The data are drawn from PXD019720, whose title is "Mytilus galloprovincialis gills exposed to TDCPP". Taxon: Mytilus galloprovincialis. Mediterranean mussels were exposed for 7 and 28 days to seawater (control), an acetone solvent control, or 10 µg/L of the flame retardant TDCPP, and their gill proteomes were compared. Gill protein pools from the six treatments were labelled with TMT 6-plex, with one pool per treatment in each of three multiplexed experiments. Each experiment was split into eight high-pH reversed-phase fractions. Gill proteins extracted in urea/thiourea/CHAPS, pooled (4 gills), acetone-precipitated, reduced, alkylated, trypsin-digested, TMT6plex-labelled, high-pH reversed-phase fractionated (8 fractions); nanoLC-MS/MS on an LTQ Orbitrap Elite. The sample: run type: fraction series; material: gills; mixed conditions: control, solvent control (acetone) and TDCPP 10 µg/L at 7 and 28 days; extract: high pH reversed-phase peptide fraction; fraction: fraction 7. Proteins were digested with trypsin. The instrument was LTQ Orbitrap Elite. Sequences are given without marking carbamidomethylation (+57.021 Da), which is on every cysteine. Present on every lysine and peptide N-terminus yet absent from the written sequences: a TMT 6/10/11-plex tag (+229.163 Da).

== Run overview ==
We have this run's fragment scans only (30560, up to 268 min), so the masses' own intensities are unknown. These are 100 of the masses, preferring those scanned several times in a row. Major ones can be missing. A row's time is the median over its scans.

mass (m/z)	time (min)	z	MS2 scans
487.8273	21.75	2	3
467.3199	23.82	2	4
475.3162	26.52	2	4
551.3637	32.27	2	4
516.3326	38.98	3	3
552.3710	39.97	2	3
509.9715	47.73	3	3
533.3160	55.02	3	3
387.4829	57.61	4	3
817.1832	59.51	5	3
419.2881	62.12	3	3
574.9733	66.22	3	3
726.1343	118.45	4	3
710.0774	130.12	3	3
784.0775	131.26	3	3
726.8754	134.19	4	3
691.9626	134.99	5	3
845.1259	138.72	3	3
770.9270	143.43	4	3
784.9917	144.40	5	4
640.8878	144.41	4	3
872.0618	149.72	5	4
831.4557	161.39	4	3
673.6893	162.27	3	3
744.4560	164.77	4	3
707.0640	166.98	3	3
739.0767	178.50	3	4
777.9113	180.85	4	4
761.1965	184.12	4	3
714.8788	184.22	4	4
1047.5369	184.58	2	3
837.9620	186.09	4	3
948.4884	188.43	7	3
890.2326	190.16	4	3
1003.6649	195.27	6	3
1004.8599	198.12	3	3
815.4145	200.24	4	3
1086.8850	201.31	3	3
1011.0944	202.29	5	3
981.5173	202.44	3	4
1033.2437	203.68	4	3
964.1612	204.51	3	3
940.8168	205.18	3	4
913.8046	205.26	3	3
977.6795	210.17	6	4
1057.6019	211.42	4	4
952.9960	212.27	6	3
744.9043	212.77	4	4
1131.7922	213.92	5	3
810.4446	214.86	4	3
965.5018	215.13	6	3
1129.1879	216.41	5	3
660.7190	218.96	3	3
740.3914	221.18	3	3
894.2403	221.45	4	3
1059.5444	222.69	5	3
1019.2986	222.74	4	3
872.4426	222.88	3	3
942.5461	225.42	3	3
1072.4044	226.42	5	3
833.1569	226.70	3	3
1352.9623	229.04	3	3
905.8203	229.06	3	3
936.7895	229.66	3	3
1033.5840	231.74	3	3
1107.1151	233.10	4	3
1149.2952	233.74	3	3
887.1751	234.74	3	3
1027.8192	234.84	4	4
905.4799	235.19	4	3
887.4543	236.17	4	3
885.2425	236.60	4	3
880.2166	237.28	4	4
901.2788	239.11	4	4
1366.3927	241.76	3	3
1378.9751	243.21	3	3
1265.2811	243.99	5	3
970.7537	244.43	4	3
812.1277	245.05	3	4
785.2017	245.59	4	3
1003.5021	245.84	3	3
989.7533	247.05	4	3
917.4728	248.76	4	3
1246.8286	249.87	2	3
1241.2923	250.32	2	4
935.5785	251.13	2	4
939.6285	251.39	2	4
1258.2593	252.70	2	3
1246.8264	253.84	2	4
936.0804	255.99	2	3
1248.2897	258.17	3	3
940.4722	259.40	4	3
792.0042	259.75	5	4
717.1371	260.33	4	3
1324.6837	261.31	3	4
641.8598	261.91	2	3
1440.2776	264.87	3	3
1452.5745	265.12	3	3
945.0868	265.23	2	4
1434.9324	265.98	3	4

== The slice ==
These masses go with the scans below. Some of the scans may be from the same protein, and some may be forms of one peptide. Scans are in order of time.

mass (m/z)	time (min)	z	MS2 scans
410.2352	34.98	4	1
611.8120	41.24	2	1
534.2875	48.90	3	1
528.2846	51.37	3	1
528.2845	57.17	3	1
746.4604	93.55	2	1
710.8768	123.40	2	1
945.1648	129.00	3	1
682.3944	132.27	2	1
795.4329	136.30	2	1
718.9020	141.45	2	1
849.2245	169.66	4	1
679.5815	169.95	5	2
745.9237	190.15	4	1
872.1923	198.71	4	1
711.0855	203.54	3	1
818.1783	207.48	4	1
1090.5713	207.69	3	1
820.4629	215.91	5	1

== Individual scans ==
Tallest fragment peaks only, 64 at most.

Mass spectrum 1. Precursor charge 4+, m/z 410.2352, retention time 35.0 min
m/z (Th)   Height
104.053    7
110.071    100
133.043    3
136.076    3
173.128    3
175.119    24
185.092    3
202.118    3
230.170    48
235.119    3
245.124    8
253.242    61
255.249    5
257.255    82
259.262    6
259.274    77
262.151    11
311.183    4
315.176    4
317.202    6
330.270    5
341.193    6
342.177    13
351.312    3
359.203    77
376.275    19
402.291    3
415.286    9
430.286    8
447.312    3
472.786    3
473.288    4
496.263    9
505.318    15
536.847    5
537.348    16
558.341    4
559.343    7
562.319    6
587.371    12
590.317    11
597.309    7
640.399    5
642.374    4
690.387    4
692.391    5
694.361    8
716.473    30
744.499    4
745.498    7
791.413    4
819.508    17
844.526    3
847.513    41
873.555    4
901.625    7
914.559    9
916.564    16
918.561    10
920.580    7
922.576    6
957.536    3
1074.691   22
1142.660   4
Peaks accounted for: 175.119 y1 +R; 262.151 y2 +S; 359.203 y3 +P; 496.263 y4 +H; 597.309 y5 +T; 694.361 y6 +P; 791.413 y7 +P; 716.473 b2 +EK; 847.513 b3 +M; 472.786 b4++ +P; 1142.660 b6 +PT; 245.124 y2-NH3; 341.193 y3-H2O; 342.177 y3-NH3; 819.508 a3; 104.053 M immonium; 110.071 H immonium; 230.170 whole tag
Best candidate: EKMPPTHPSR
Certainty: near certain
Other candidates: nothing close

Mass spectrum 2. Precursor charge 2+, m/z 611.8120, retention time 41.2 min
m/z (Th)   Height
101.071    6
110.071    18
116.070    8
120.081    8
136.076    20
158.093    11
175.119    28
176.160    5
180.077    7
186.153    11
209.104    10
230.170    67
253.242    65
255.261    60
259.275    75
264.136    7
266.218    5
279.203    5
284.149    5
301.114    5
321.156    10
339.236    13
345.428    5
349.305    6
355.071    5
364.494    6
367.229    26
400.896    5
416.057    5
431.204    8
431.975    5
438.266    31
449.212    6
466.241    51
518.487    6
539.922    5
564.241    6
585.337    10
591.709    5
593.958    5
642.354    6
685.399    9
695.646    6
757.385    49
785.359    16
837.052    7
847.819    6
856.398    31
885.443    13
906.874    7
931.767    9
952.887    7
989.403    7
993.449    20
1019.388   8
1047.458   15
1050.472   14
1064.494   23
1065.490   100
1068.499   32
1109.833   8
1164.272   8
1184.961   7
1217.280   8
Peaks accounted for: 175.119 y1 +R; 466.241 y3 +QY; 785.359 y6 +FGD; 856.398 y7 +A; 367.229 b1 +H; 438.266 b2 +A; 585.337 b3 +F; 642.354 b4 +G; 757.385 b5 +D; 885.443 b6 +Q; 158.093 y1-NH3; 321.156 y2-NH3; 449.212 y3-NH3; 564.241 y4-NH3; 339.236 a1; 301.114 internal-GDQ; 101.071 Q immonium; 110.071 H immonium; 120.081 F immonium; 136.076 Y immonium; 230.170 whole tag
Best candidate: HAFGDQYR
Certainty: near certain
Other candidates: nothing close

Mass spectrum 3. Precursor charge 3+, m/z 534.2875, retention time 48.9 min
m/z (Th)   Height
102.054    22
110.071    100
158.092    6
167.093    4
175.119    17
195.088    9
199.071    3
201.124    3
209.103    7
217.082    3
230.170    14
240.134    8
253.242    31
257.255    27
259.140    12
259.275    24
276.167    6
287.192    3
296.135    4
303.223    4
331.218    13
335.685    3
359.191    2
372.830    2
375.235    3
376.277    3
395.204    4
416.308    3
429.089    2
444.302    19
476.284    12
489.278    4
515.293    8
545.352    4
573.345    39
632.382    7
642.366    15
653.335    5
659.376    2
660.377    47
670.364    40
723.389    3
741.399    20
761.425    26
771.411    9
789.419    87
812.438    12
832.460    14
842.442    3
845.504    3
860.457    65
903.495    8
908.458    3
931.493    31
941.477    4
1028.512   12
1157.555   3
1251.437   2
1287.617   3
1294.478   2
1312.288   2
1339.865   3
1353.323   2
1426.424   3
Peaks accounted for: 175.119 y1 +R; 276.167 y2 +T; 375.235 y3 +V; 476.284 y4 +T; 670.364 y6 +HG; 335.685 y6++; 741.399 y7 +A; 812.438 y8 +A; 941.477 y9 +E; 1028.512 y10 +S; 1157.555 y11 +E; 331.218 b1 +T; 444.302 b2 +I; 573.345 b3 +E; 660.377 b4 +S; 789.419 b5 +E; 860.457 b6 +A; 931.493 b7 +A; 158.092 y1-NH3; 259.140 y2-NH3; 515.293 y5-H2O; 653.335 y6-NH3; 723.389 y7-H2O; 642.366 b4-H2O; 771.411 b5-H2O; 842.442 b6-H2O; 303.223 a1; 416.308 a2; 545.352 a3; 632.382 a4; 761.425 a5; 832.460 a6; 903.495 a7; 167.093 internal-HG-CO; 195.088 internal-HG; 199.071 internal-ES-H2O; 201.124 internal-TV; 209.103 internal-AH; 217.082 internal-ES; 296.135 internal-HGT; 359.191 internal-GTVT; 395.204 internal-HGTV; 102.054 E immonium; 110.071 H immonium; 230.170 whole tag
Best candidate: TIESEAAHGTVTR
Certainty: near certain
Other candidates: nothing close

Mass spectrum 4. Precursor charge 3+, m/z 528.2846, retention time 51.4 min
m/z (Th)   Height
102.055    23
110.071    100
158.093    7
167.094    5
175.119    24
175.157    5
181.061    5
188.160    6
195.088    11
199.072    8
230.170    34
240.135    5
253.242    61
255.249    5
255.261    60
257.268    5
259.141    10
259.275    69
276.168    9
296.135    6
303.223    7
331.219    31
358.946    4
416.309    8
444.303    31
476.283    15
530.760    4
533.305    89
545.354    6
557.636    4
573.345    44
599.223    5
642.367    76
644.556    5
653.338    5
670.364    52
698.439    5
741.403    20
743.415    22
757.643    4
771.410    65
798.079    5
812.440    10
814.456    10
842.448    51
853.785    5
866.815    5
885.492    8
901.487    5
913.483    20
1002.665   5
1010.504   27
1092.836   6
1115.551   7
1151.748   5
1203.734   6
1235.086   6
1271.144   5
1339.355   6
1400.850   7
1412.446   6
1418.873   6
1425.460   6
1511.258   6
Against scan 3, the neutral mass is about 18.01 Da lighter. Recurring here: that scan's b2, b3, y1, y2, y4, y6, y7 and y8. Shifted by that mass: that scan's b4 to 642.367, b5 to 771.410, b6 to 842.448, b7 to 913.483, y10 to 1010.504.
Peaks accounted for: 175.119 y1 +R; 276.168 y2 +T; 476.283 y4 +TV; 533.305 y5 +G; 670.364 y6 +H; 741.403 y7 +A; 812.440 y8 +A; 1010.504 y10 +S(-18.01)E; 331.219 b1 +T; 444.303 b2 +I; 573.345 b3 +E; 642.367 b4 +S(-18.01); 771.410 b5 +E; 842.448 b6 +A; 913.483 b7 +A; 158.093 y1-NH3; 259.141 y2-NH3; 653.338 y6-NH3; 303.223 a1; 416.309 a2; 545.354 a3; 743.415 a5; 814.456 a6; 885.492 a7; 167.094 internal-HG-CO; 181.061 internal-ES(-18.01)-H2O; 195.088 internal-HG; 199.072 internal-ES(-18.01); 296.135 internal-HGT; 102.055 E immonium; 110.071 H immonium; 230.170 whole tag
Best candidate: TIES(-18.01)EAAHGTVTR
Certainty: very likely
Other candidates: nothing close

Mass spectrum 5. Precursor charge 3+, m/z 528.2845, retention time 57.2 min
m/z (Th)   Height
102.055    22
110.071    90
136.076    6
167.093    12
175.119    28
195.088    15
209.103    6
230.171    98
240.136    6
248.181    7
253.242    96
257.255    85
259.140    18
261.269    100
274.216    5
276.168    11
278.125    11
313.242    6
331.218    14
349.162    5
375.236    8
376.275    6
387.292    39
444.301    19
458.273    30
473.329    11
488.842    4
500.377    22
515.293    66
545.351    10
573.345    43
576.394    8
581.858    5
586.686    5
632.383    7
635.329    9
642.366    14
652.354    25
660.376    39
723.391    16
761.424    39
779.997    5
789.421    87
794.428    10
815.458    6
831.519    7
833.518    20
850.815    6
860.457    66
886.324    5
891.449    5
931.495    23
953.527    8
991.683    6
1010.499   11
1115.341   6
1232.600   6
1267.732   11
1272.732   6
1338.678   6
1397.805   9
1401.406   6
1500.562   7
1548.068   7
The same precursor as scan 4, but 6 min later. A modification may sit on another residue here, which would move the fragments between the two sites. Shared peaks include that scan's b1, b2, b3, y1, y2 and y10.
Peaks accounted for: 175.119 y1 +R; 276.168 y2 +T; 375.236 y3 +V; 458.273 y4 +T(-18.01); 515.293 y5 +G; 652.354 y6 +H; 723.391 y7 +A; 794.428 y8 +A; 1010.499 y10 +SE; 331.218 b1 +T; 444.301 b2 +I; 573.345 b3 +E; 660.376 b4 +S; 789.421 b5 +E; 860.457 b6 +A; 931.495 b7 +A; 259.140 y2-NH3; 635.329 y6-NH3; 642.366 b4-H2O; 545.351 a3; 632.383 a4; 761.424 a5; 167.093 internal-HG-CO; 195.088 internal-HG; 209.103 internal-AH; 240.136 internal-GT(-18.01)V; 278.125 internal-HGT(-18.01); 349.162 internal-AHGT(-18.01); 102.055 E immonium; 110.071 H immonium; 230.171 whole tag
Best candidate: TIESEAAHGT(-18.01)VTR
Certainty: very likely
Other candidates: nothing close

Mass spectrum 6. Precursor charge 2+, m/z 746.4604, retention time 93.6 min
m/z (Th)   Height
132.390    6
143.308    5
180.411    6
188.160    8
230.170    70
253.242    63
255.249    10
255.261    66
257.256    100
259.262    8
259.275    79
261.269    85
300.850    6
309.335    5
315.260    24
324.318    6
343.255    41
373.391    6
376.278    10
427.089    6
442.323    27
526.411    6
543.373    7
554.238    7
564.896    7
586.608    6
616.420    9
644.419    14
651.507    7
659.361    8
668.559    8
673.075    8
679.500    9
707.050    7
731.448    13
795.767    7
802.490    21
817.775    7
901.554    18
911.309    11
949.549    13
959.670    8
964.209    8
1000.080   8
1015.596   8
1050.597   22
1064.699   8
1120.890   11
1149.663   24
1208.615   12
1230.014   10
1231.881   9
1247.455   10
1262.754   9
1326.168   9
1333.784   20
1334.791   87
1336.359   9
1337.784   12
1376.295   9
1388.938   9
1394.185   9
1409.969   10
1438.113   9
Peaks accounted for: 376.278 y1 +K; 949.549 y7; 1050.597 y8 +T; 1149.663 y9 +V; 343.255 b1 +L; 442.323 b2 +V; 543.373 b3 +T; 644.419 b4 +T; 731.448 b5 +S; 802.490 b6 +A; 901.554 b7 +V; 1015.596 b8 +N; 315.260 a1; 616.420 a4; 230.170 whole tag
Best candidate: LVTTSAVNTK
Certainty: near certain
Other candidates: nothing close

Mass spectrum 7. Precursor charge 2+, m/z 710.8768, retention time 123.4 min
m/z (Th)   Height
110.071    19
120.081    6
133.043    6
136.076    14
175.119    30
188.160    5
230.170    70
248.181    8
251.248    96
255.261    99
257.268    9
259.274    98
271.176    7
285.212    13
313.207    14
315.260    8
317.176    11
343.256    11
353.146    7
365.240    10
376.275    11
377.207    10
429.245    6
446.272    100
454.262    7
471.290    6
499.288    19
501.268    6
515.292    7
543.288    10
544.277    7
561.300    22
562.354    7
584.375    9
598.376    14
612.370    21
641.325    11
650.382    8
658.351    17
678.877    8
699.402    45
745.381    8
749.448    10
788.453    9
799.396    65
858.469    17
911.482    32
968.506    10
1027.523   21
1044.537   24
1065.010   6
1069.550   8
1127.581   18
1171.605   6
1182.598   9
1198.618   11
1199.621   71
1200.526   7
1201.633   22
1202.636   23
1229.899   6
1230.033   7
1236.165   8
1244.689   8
Peaks accounted for: 175.119 y1 +R; 446.272 y4 +GTI; 561.300 y5 +N(+0.98); 658.351 y6 +P; 745.381 y7 +S; 858.469 y8 +L; 1044.537 y9 +W; 377.207 b1 +M(+15.99); 271.176 y2-NH3; 429.245 y4-NH3; 543.288 y5-H2O; 544.277 y5-NH3; 641.325 y6-NH3; 1027.523 y9-NH3; 499.288 b2-CH4SO; 612.370 b3-CH4SO; 699.402 b4-CH4SO; 911.482 b6-CH4SO; 968.506 b7-CH4SO; 1069.550 b8-CH4SO; 678.877 p-CH4SO++; 230.170 whole tag
Best candidate: M(+15.99)WLSPN(+0.98)GTIR
Certainty: near certain
Other candidates: nothing close

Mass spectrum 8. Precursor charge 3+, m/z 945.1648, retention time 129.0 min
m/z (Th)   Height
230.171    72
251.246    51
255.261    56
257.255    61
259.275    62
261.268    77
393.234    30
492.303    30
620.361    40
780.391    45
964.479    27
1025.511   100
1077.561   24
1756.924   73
Peaks accounted for: 1025.511 y9; 1756.924 y13; 393.234 b1 +Y; 492.303 b2 +V; 620.361 b3 +Q; 780.391 b4 +C; 964.479 b6 +PS; 1077.561 b7 +L; 230.171 whole tag
Best candidate: YVQCPSLPYNKPGTTYTMVR
Certainty: very likely
Other candidates: nothing close

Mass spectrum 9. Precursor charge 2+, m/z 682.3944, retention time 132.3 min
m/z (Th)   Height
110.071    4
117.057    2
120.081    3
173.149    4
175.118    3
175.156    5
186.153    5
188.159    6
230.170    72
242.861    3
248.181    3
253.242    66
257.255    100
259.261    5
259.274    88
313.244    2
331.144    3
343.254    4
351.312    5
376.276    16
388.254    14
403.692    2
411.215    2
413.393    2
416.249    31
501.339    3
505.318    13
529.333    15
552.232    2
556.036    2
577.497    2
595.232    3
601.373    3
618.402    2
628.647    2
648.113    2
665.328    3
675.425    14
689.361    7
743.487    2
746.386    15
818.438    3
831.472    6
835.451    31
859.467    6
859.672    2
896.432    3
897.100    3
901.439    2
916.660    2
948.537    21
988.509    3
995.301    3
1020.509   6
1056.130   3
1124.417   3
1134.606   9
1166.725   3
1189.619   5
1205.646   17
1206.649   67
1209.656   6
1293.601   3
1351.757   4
Peaks accounted for: 376.276 y1 +K; 505.318 y2 +E; 618.402 y3 +I; 675.425 y4 +G; 835.451 y5 +C; 948.537 y6 +I; 416.249 b1 +W; 529.333 b2 +I; 689.361 b3 +C; 746.386 b4 +G; 859.467 b5 +I; 988.509 b6 +E; 601.373 y3-NH3; 388.254 a1; 501.339 a2; 831.472 a5; 331.144 internal-ICG; 230.170 whole tag
Best candidate: WICGIEK
Certainty: near certain
Other candidates: nothing close

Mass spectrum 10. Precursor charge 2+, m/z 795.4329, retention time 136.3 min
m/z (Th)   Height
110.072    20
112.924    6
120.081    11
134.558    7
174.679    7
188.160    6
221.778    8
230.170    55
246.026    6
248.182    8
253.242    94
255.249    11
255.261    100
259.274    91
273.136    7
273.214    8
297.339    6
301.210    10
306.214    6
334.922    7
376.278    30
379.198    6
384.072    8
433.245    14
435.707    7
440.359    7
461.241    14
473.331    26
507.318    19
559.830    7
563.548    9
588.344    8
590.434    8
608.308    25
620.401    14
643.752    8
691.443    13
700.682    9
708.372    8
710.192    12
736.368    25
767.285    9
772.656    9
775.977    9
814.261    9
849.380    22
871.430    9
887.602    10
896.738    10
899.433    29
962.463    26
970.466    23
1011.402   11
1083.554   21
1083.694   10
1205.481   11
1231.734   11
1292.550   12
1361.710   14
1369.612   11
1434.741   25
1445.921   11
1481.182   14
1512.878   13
Peaks accounted for: 376.278 y1 +K; 507.318 y2 +M; 620.401 y3 +I; 691.443 y4 +A; 301.210 b1 +A; 461.241 b2 +C; 608.308 b3 +F; 736.368 b4 +Q; 899.433 b5 +Y; 970.466 b6 +A; 1083.554 b7 +I; 273.214 a1; 433.245 a2; 708.372 a4; 120.081 F immonium; 230.170 whole tag
Best candidate: ACFQYAIMK
Certainty: near certain
Other candidates: nothing close

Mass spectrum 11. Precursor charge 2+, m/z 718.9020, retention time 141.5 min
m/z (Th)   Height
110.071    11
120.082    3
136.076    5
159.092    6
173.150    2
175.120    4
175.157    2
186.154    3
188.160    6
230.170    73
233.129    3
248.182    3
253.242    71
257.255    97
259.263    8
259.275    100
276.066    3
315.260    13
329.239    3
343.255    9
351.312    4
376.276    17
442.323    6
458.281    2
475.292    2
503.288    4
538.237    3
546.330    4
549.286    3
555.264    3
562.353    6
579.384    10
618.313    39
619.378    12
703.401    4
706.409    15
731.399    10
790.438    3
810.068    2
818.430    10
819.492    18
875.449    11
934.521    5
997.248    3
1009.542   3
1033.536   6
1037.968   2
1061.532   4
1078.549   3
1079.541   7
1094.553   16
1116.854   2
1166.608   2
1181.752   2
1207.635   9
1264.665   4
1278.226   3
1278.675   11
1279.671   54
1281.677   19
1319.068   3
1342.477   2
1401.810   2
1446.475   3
Peaks accounted for: 376.276 y1 +K; 562.353 y2 +W; 619.378 y3 +G; 706.409 y4 +S; 819.492 y5 +L; 934.521 y6 +D; 1094.553 y7 +C; 343.255 b1 +I; 503.288 b2 +C; 618.313 b3 +D; 731.399 b4 +L; 818.430 b5 +S; 875.449 b6 +G; 1061.532 b7 +W; 315.260 a1; 475.292 a2; 703.401 a4; 790.438 a5; 1033.536 a7; 159.092 W immonium; 230.170 whole tag
Best candidate: ICDLSGWK
Certainty: near certain
Other candidates: nothing close

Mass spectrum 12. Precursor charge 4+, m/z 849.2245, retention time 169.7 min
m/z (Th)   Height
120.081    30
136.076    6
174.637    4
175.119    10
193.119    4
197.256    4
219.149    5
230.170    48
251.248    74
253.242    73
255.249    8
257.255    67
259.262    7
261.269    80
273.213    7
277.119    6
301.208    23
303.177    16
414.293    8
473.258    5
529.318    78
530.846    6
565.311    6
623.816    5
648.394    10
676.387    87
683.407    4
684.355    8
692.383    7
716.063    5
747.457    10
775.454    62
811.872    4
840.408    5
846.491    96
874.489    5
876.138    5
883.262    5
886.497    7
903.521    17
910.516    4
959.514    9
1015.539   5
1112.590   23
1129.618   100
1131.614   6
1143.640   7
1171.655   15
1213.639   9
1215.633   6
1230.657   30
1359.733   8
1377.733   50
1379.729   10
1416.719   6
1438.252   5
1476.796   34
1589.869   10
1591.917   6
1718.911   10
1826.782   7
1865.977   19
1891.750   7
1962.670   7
Peaks accounted for: 175.119 y1 +R; 303.177 y2 +Q; 903.521 y6; 1129.618 y8 +PE; 565.311 y8++; 1230.657 y9 +T; 1377.733 y10 +F; 1476.796 y11 +V; 1589.869 y12 +L; 1718.911 y13 +E; 1865.977 y14 +F; 301.208 b1 +A; 414.293 b2 +L; 529.318 b3 +D; 676.387 b4 +F; 775.454 b5 +V; 846.491 b6 +A; 886.497 y6-NH3; 1015.539 y7-NH3; 1112.590 y8-NH3; 1213.639 y9-NH3; 273.213 a1; 648.394 a4; 747.457 a5; 277.119 internal-FE; 683.407 internal-PGNGK; 120.081 F immonium; 230.170 whole tag
Best candidate: ALDFVAPGNGKFELVFTPEGGKEQR
Certainty: near certain
Other candidates: nothing close

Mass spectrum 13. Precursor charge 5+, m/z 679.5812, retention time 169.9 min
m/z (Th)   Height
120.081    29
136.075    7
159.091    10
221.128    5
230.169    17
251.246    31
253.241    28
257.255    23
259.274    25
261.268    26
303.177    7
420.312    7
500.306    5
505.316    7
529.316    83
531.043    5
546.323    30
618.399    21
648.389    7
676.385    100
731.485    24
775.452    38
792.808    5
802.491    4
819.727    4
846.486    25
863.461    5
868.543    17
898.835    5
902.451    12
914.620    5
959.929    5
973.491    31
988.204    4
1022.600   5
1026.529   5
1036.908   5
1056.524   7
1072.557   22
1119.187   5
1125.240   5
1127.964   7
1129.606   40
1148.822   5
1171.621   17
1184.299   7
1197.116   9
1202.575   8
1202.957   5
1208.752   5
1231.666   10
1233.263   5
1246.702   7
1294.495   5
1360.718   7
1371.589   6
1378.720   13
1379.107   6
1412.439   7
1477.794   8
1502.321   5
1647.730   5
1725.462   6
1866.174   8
Same neutral mass as scan 12, in a different charge state and at about the same time. Recurring here: that scan's b3, b4, b5, b6, y2 and y8.
Peaks accounted for: 303.177 y2 +QR; 1129.606 y8; 529.316 b3 +ALD; 676.385 b4 +F; 775.452 b5 +V; 846.486 b6 +A; 1171.621 b10; 648.389 a4; 120.081 F immonium; 230.169 whole tag
Best candidate: ALDFVAPGNGKFELVFTPEGGKEQR
Certainty: very likely
Other candidates: nothing close

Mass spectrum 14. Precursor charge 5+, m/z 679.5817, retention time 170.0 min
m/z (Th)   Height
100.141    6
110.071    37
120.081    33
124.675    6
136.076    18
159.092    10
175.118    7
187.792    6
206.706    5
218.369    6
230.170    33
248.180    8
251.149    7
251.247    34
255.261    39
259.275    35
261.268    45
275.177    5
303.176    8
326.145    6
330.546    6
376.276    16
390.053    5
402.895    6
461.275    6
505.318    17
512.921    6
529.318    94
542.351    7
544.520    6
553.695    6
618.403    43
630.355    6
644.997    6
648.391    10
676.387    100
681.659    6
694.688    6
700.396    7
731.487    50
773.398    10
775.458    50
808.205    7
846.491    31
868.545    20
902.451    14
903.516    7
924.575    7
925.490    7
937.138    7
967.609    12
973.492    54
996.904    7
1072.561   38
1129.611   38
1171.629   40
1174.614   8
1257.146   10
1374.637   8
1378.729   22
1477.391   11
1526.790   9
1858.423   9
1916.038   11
The same precursor as scan 13 and at about the same time. The peaks in common include that scan's b3, b4, b5, b6, b10, y2 and y8.
Peaks accounted for: 175.118 y1 +R; 303.176 y2 +Q; 903.516 y6; 1129.611 y8 +PE; 529.318 b3 +ALD; 676.387 b4 +F; 775.458 b5 +V; 846.491 b6 +A; 1171.629 b10; 648.391 a4; 326.145 internal-PGNG; 461.275 internal-LVFT; 120.081 F immonium; 230.170 whole tag
Best candidate: ALDFVAPGNGKFELVFTPEGGKEQR
Certainty: very likely
Other candidates: nothing close

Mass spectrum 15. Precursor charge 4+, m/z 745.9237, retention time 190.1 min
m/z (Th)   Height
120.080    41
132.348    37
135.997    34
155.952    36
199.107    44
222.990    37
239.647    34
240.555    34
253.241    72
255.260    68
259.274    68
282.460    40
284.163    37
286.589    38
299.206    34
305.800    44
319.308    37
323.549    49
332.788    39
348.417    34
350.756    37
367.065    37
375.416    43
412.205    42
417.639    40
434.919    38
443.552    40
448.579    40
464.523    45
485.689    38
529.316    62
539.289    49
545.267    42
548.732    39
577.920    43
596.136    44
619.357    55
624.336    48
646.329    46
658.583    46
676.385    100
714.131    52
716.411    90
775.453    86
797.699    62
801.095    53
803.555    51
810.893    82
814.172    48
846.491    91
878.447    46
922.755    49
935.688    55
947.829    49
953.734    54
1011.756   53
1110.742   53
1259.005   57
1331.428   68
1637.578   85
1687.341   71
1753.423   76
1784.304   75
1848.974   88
Against scan 12, the neutral mass is about 413.20 Da lighter. The peaks in common include scan 12's b3, b4, b5 and b6. Moved by the same mass: that scan's y8 to 716.411 (y5 here).
Peaks accounted for: 619.357 y4; 716.411 y5 +P; 529.316 b3 +ALD; 676.385 b4 +F; 775.453 b5 +V; 846.491 b6 +A; 120.080 F immonium
Best candidate: ALDFVAPGNGKFELVFTPEGGK
Certainty: very likely
Other candidates: nothing close

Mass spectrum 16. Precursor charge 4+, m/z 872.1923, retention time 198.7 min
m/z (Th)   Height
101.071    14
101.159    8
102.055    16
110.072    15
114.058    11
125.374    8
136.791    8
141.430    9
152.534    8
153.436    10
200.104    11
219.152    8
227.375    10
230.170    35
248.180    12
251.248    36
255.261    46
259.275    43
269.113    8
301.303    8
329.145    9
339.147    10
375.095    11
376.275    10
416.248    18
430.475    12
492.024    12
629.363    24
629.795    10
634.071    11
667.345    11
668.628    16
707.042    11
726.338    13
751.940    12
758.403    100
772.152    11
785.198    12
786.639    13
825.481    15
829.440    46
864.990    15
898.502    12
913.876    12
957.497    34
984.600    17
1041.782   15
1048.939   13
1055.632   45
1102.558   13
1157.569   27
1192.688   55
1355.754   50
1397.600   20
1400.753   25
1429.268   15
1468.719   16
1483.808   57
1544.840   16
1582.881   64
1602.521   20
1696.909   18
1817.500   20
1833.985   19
Peaks accounted for: 984.600 y8; 1055.632 y9 +A; 1192.688 y10 +H; 1355.754 y11 +Y; 1483.808 y12 +Q; 1582.881 y13 +V; 416.248 b1 +W; 629.363 b3 +VN; 758.403 b4 +E; 829.440 b5 +A; 957.497 b6 +Q; 1157.569 b8 +EA; 1696.909 y14-NH3; 200.104 internal-AQ; 329.145 internal-EAQ; 101.071 Q immonium; 102.055 E immonium; 110.072 H immonium; 230.170 whole tag
Best candidate: WVNEAQEAVSSDNIMVQYHALGLLYHIR
Certainty: very likely
Other candidates: nothing close

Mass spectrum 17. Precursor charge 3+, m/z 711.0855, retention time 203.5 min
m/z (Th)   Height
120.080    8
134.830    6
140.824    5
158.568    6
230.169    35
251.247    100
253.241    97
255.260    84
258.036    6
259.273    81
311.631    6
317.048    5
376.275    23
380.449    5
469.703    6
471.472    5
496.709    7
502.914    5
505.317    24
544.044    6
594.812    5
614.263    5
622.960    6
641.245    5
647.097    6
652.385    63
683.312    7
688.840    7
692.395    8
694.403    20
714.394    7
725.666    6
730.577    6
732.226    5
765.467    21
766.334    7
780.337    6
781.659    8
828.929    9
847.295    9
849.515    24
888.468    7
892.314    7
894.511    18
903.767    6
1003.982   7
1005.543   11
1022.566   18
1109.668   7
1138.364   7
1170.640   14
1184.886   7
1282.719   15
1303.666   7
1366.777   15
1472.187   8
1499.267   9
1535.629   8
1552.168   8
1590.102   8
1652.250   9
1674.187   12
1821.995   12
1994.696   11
Peaks accounted for: 376.275 y1 +K; 505.317 y2 +E; 652.385 y3 +F; 765.467 y4 +I; 894.511 y5 +E; 1022.566 y6 +Q; 1282.719 y8 +IF; 849.515 b3 +FKD; 1109.668 b5 +IF; 1366.777 b7 +QE; 1005.543 y6-NH3; 120.080 F immonium; 230.169 whole tag
Best candidate: FKDIFQEIFEK
Certainty: near certain
Other candidates: nothing close

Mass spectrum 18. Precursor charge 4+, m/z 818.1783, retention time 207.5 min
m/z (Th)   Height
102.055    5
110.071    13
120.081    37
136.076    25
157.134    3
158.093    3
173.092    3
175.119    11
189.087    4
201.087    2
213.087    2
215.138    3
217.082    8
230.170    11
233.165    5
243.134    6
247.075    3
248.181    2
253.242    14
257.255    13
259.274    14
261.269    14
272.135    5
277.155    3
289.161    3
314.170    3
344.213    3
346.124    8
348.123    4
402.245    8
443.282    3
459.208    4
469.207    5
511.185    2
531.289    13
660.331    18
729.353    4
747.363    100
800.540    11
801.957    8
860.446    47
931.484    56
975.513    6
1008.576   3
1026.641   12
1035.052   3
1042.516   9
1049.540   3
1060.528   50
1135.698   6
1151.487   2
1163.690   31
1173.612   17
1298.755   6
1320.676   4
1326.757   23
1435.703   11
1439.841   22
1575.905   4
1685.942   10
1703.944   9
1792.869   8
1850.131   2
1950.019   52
Peaks accounted for: 175.119 y1 +R; 289.161 y2 +N; 402.245 y3 +L; 531.289 y4 +E; 660.331 y5 +E; 747.363 y6 +S; 860.446 y7 +I; 931.484 y8 +A; 1060.528 y9 +E; 1173.612 y10 +L; 1320.676 y11 +F; 1435.703 y12 +D; 344.213 b1 +N; 443.282 b2 +V; 800.540 b3 +K; 1026.641 b5 +PE; 1163.690 b6 +H; 1326.757 b7 +Y; 1439.841 b8 +L; 801.957 b9++ +Y; 1703.944 b10 +T; 1950.019 b12 +MD; 975.513 b12++; 158.093 y1-NH3; 272.135 y2-NH3; 729.353 y6-H2O; 1042.516 y9-H2O; 1685.942 b10-H2O; 1135.698 a6; 1298.755 a7; 173.092 internal-EA-CO; 189.087 internal-SE-CO; 201.087 internal-EA; 215.138 internal-LE-CO; 217.082 internal-SE; 243.134 internal-LE; 247.075 internal-MD; 277.155 internal-YL; 314.170 internal-LEA; 346.124 internal-SEE; 348.123 internal-TMD; 459.208 internal-ISEE; 511.185 internal-YTMD; 102.055 E immonium; 110.071 H immonium; 120.081 F immonium; 136.076 Y immonium; 230.170 whole tag
Best candidate: NVKPEHYLYTMDFLEAISEELNR
Certainty: near certain
Other candidates: nothing close

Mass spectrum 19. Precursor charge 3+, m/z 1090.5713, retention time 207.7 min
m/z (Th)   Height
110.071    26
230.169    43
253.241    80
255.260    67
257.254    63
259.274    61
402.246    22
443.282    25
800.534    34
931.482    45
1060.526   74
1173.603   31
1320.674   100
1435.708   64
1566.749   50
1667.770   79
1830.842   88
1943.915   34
The same neutral mass as scan 18, in a different charge state and at about the same time. Shared peaks include scan 18's b2, b3, y3, y8, y9, y10, y11 and y12.
Peaks accounted for: 402.246 y3 +LNR; 931.482 y8; 1060.526 y9 +E; 1173.603 y10 +L; 1320.674 y11 +F; 1435.708 y12 +D; 1566.749 y13 +M; 1667.770 y14 +T; 1830.842 y15 +Y; 1943.915 y16 +L; 443.282 b2 +NV; 800.534 b3 +K; 110.071 H immonium; 230.169 whole tag
Best candidate: NVKPEHYLYTMDFLEAISEELNR
Certainty: near certain
Other candidates: nothing close

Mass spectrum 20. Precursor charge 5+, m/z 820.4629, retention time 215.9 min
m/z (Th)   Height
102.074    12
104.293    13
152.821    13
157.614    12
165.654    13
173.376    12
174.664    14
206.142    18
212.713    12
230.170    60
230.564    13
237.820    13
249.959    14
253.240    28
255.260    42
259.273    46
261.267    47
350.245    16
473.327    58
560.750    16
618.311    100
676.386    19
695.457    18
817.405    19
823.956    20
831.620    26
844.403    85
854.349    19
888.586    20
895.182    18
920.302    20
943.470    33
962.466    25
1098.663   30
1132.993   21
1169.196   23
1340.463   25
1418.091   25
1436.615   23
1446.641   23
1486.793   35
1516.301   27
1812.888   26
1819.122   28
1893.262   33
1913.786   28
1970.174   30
Peaks accounted for: 473.327 y2 +PK; 618.311 b4; 844.403 b6 +PE; 943.470 b7 +V; 230.170 whole tag
Best candidate: AMADPEVTQILKDPAMQLILQQMEKDPK
Certainty: toss-up
Other candidates: nothing close

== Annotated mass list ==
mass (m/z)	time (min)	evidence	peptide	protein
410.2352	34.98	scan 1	EKMPPTHPSR	14-3-3 protein epsilon (A0A8B6CCD5)
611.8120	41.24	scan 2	HAFGDQYR	Isocitrate dehydrogenase [NADP] (I1VYX4)
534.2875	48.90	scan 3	TIESEAAHGTVTR	Isocitrate dehydrogenase [NADP] (I1VYX4)
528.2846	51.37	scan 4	TIES(-18.01)EAAHGTVTR	Isocitrate dehydrogenase [NADP] (I1VYX4)
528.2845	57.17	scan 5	TIESEAAHGT(-18.01)VTR	Isocitrate dehydrogenase [NADP] (I1VYX4)
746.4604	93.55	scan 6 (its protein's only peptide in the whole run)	LVTTSAVNTK	Torsin (A0A8B6F5U3) (rests on one peptide)
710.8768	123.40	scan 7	M(+15.99)WLSPN(+0.98)GTIR	Isocitrate dehydrogenase [NADP] (I1VYX4)
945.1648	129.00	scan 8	YVQCPSLPYNKPGTTYTMVR	Coatomer subunit gamma (A0A8B6BSR2)
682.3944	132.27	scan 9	WICGIEK	Solute carrier family 5 (Sodium/glucose cotransporter), member 1 (A0A8B6HP98)
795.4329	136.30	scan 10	ACFQYAIMK	Isocitrate dehydrogenase [NADP] (I1VYX4)
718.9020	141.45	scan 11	ICDLSGWK	EF-hand domain-containing protein (A0A8B6D2T9)
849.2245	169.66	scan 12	ALDFVAPGNGKFELVFTPEGGKEQR	Isocitrate dehydrogenase [NADP] (I1VYX4)
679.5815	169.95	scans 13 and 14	ALDFVAPGNGKFELVFTPEGGKEQR	Isocitrate dehydrogenase [NADP] (I1VYX4)
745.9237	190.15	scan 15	ALDFVAPGNGKFELVFTPEGGK	Isocitrate dehydrogenase [NADP] (I1VYX4)
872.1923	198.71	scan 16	WVNEAQEAVSSDNIMVQYHALGLLYHIR	Coatomer subunit gamma (A0A8B6BSR2)
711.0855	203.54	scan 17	FKDIFQEIFEK	Isocitrate dehydrogenase [NADP] (I1VYX4)
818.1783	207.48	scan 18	NVKPEHYLYTMDFLEAISEELNR	Isocitrate dehydrogenase [NADP] (I1VYX4)
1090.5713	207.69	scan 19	NVKPEHYLYTMDFLEAISEELNR	Isocitrate dehydrogenase [NADP] (I1VYX4)
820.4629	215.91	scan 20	AMADPEVTQILKDPAMQLILQQMEKDPK (uncertain)	Stress-induced-phosphoprotein 1 (A0A8B6HJH3), if the peptide is right

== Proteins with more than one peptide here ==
- Scans 2, 3, 4, 5, 7, 10, 12, 13, 14, 15, 17, 18 and 19: 8 peptides of Isocitrate dehydrogenase [NADP] (I1VYX4). These scans cover residues 129-138, 171-203, 232-240, 260-270, 339-351 and 422-444 of its 448 residues.
- Scans 8 and 16: 2 peptides of Coatomer subunit gamma (MGAL_10B001934, A0A8B6BSR2). These scans cover residues 177-204 and 692-711 of its 874 residues.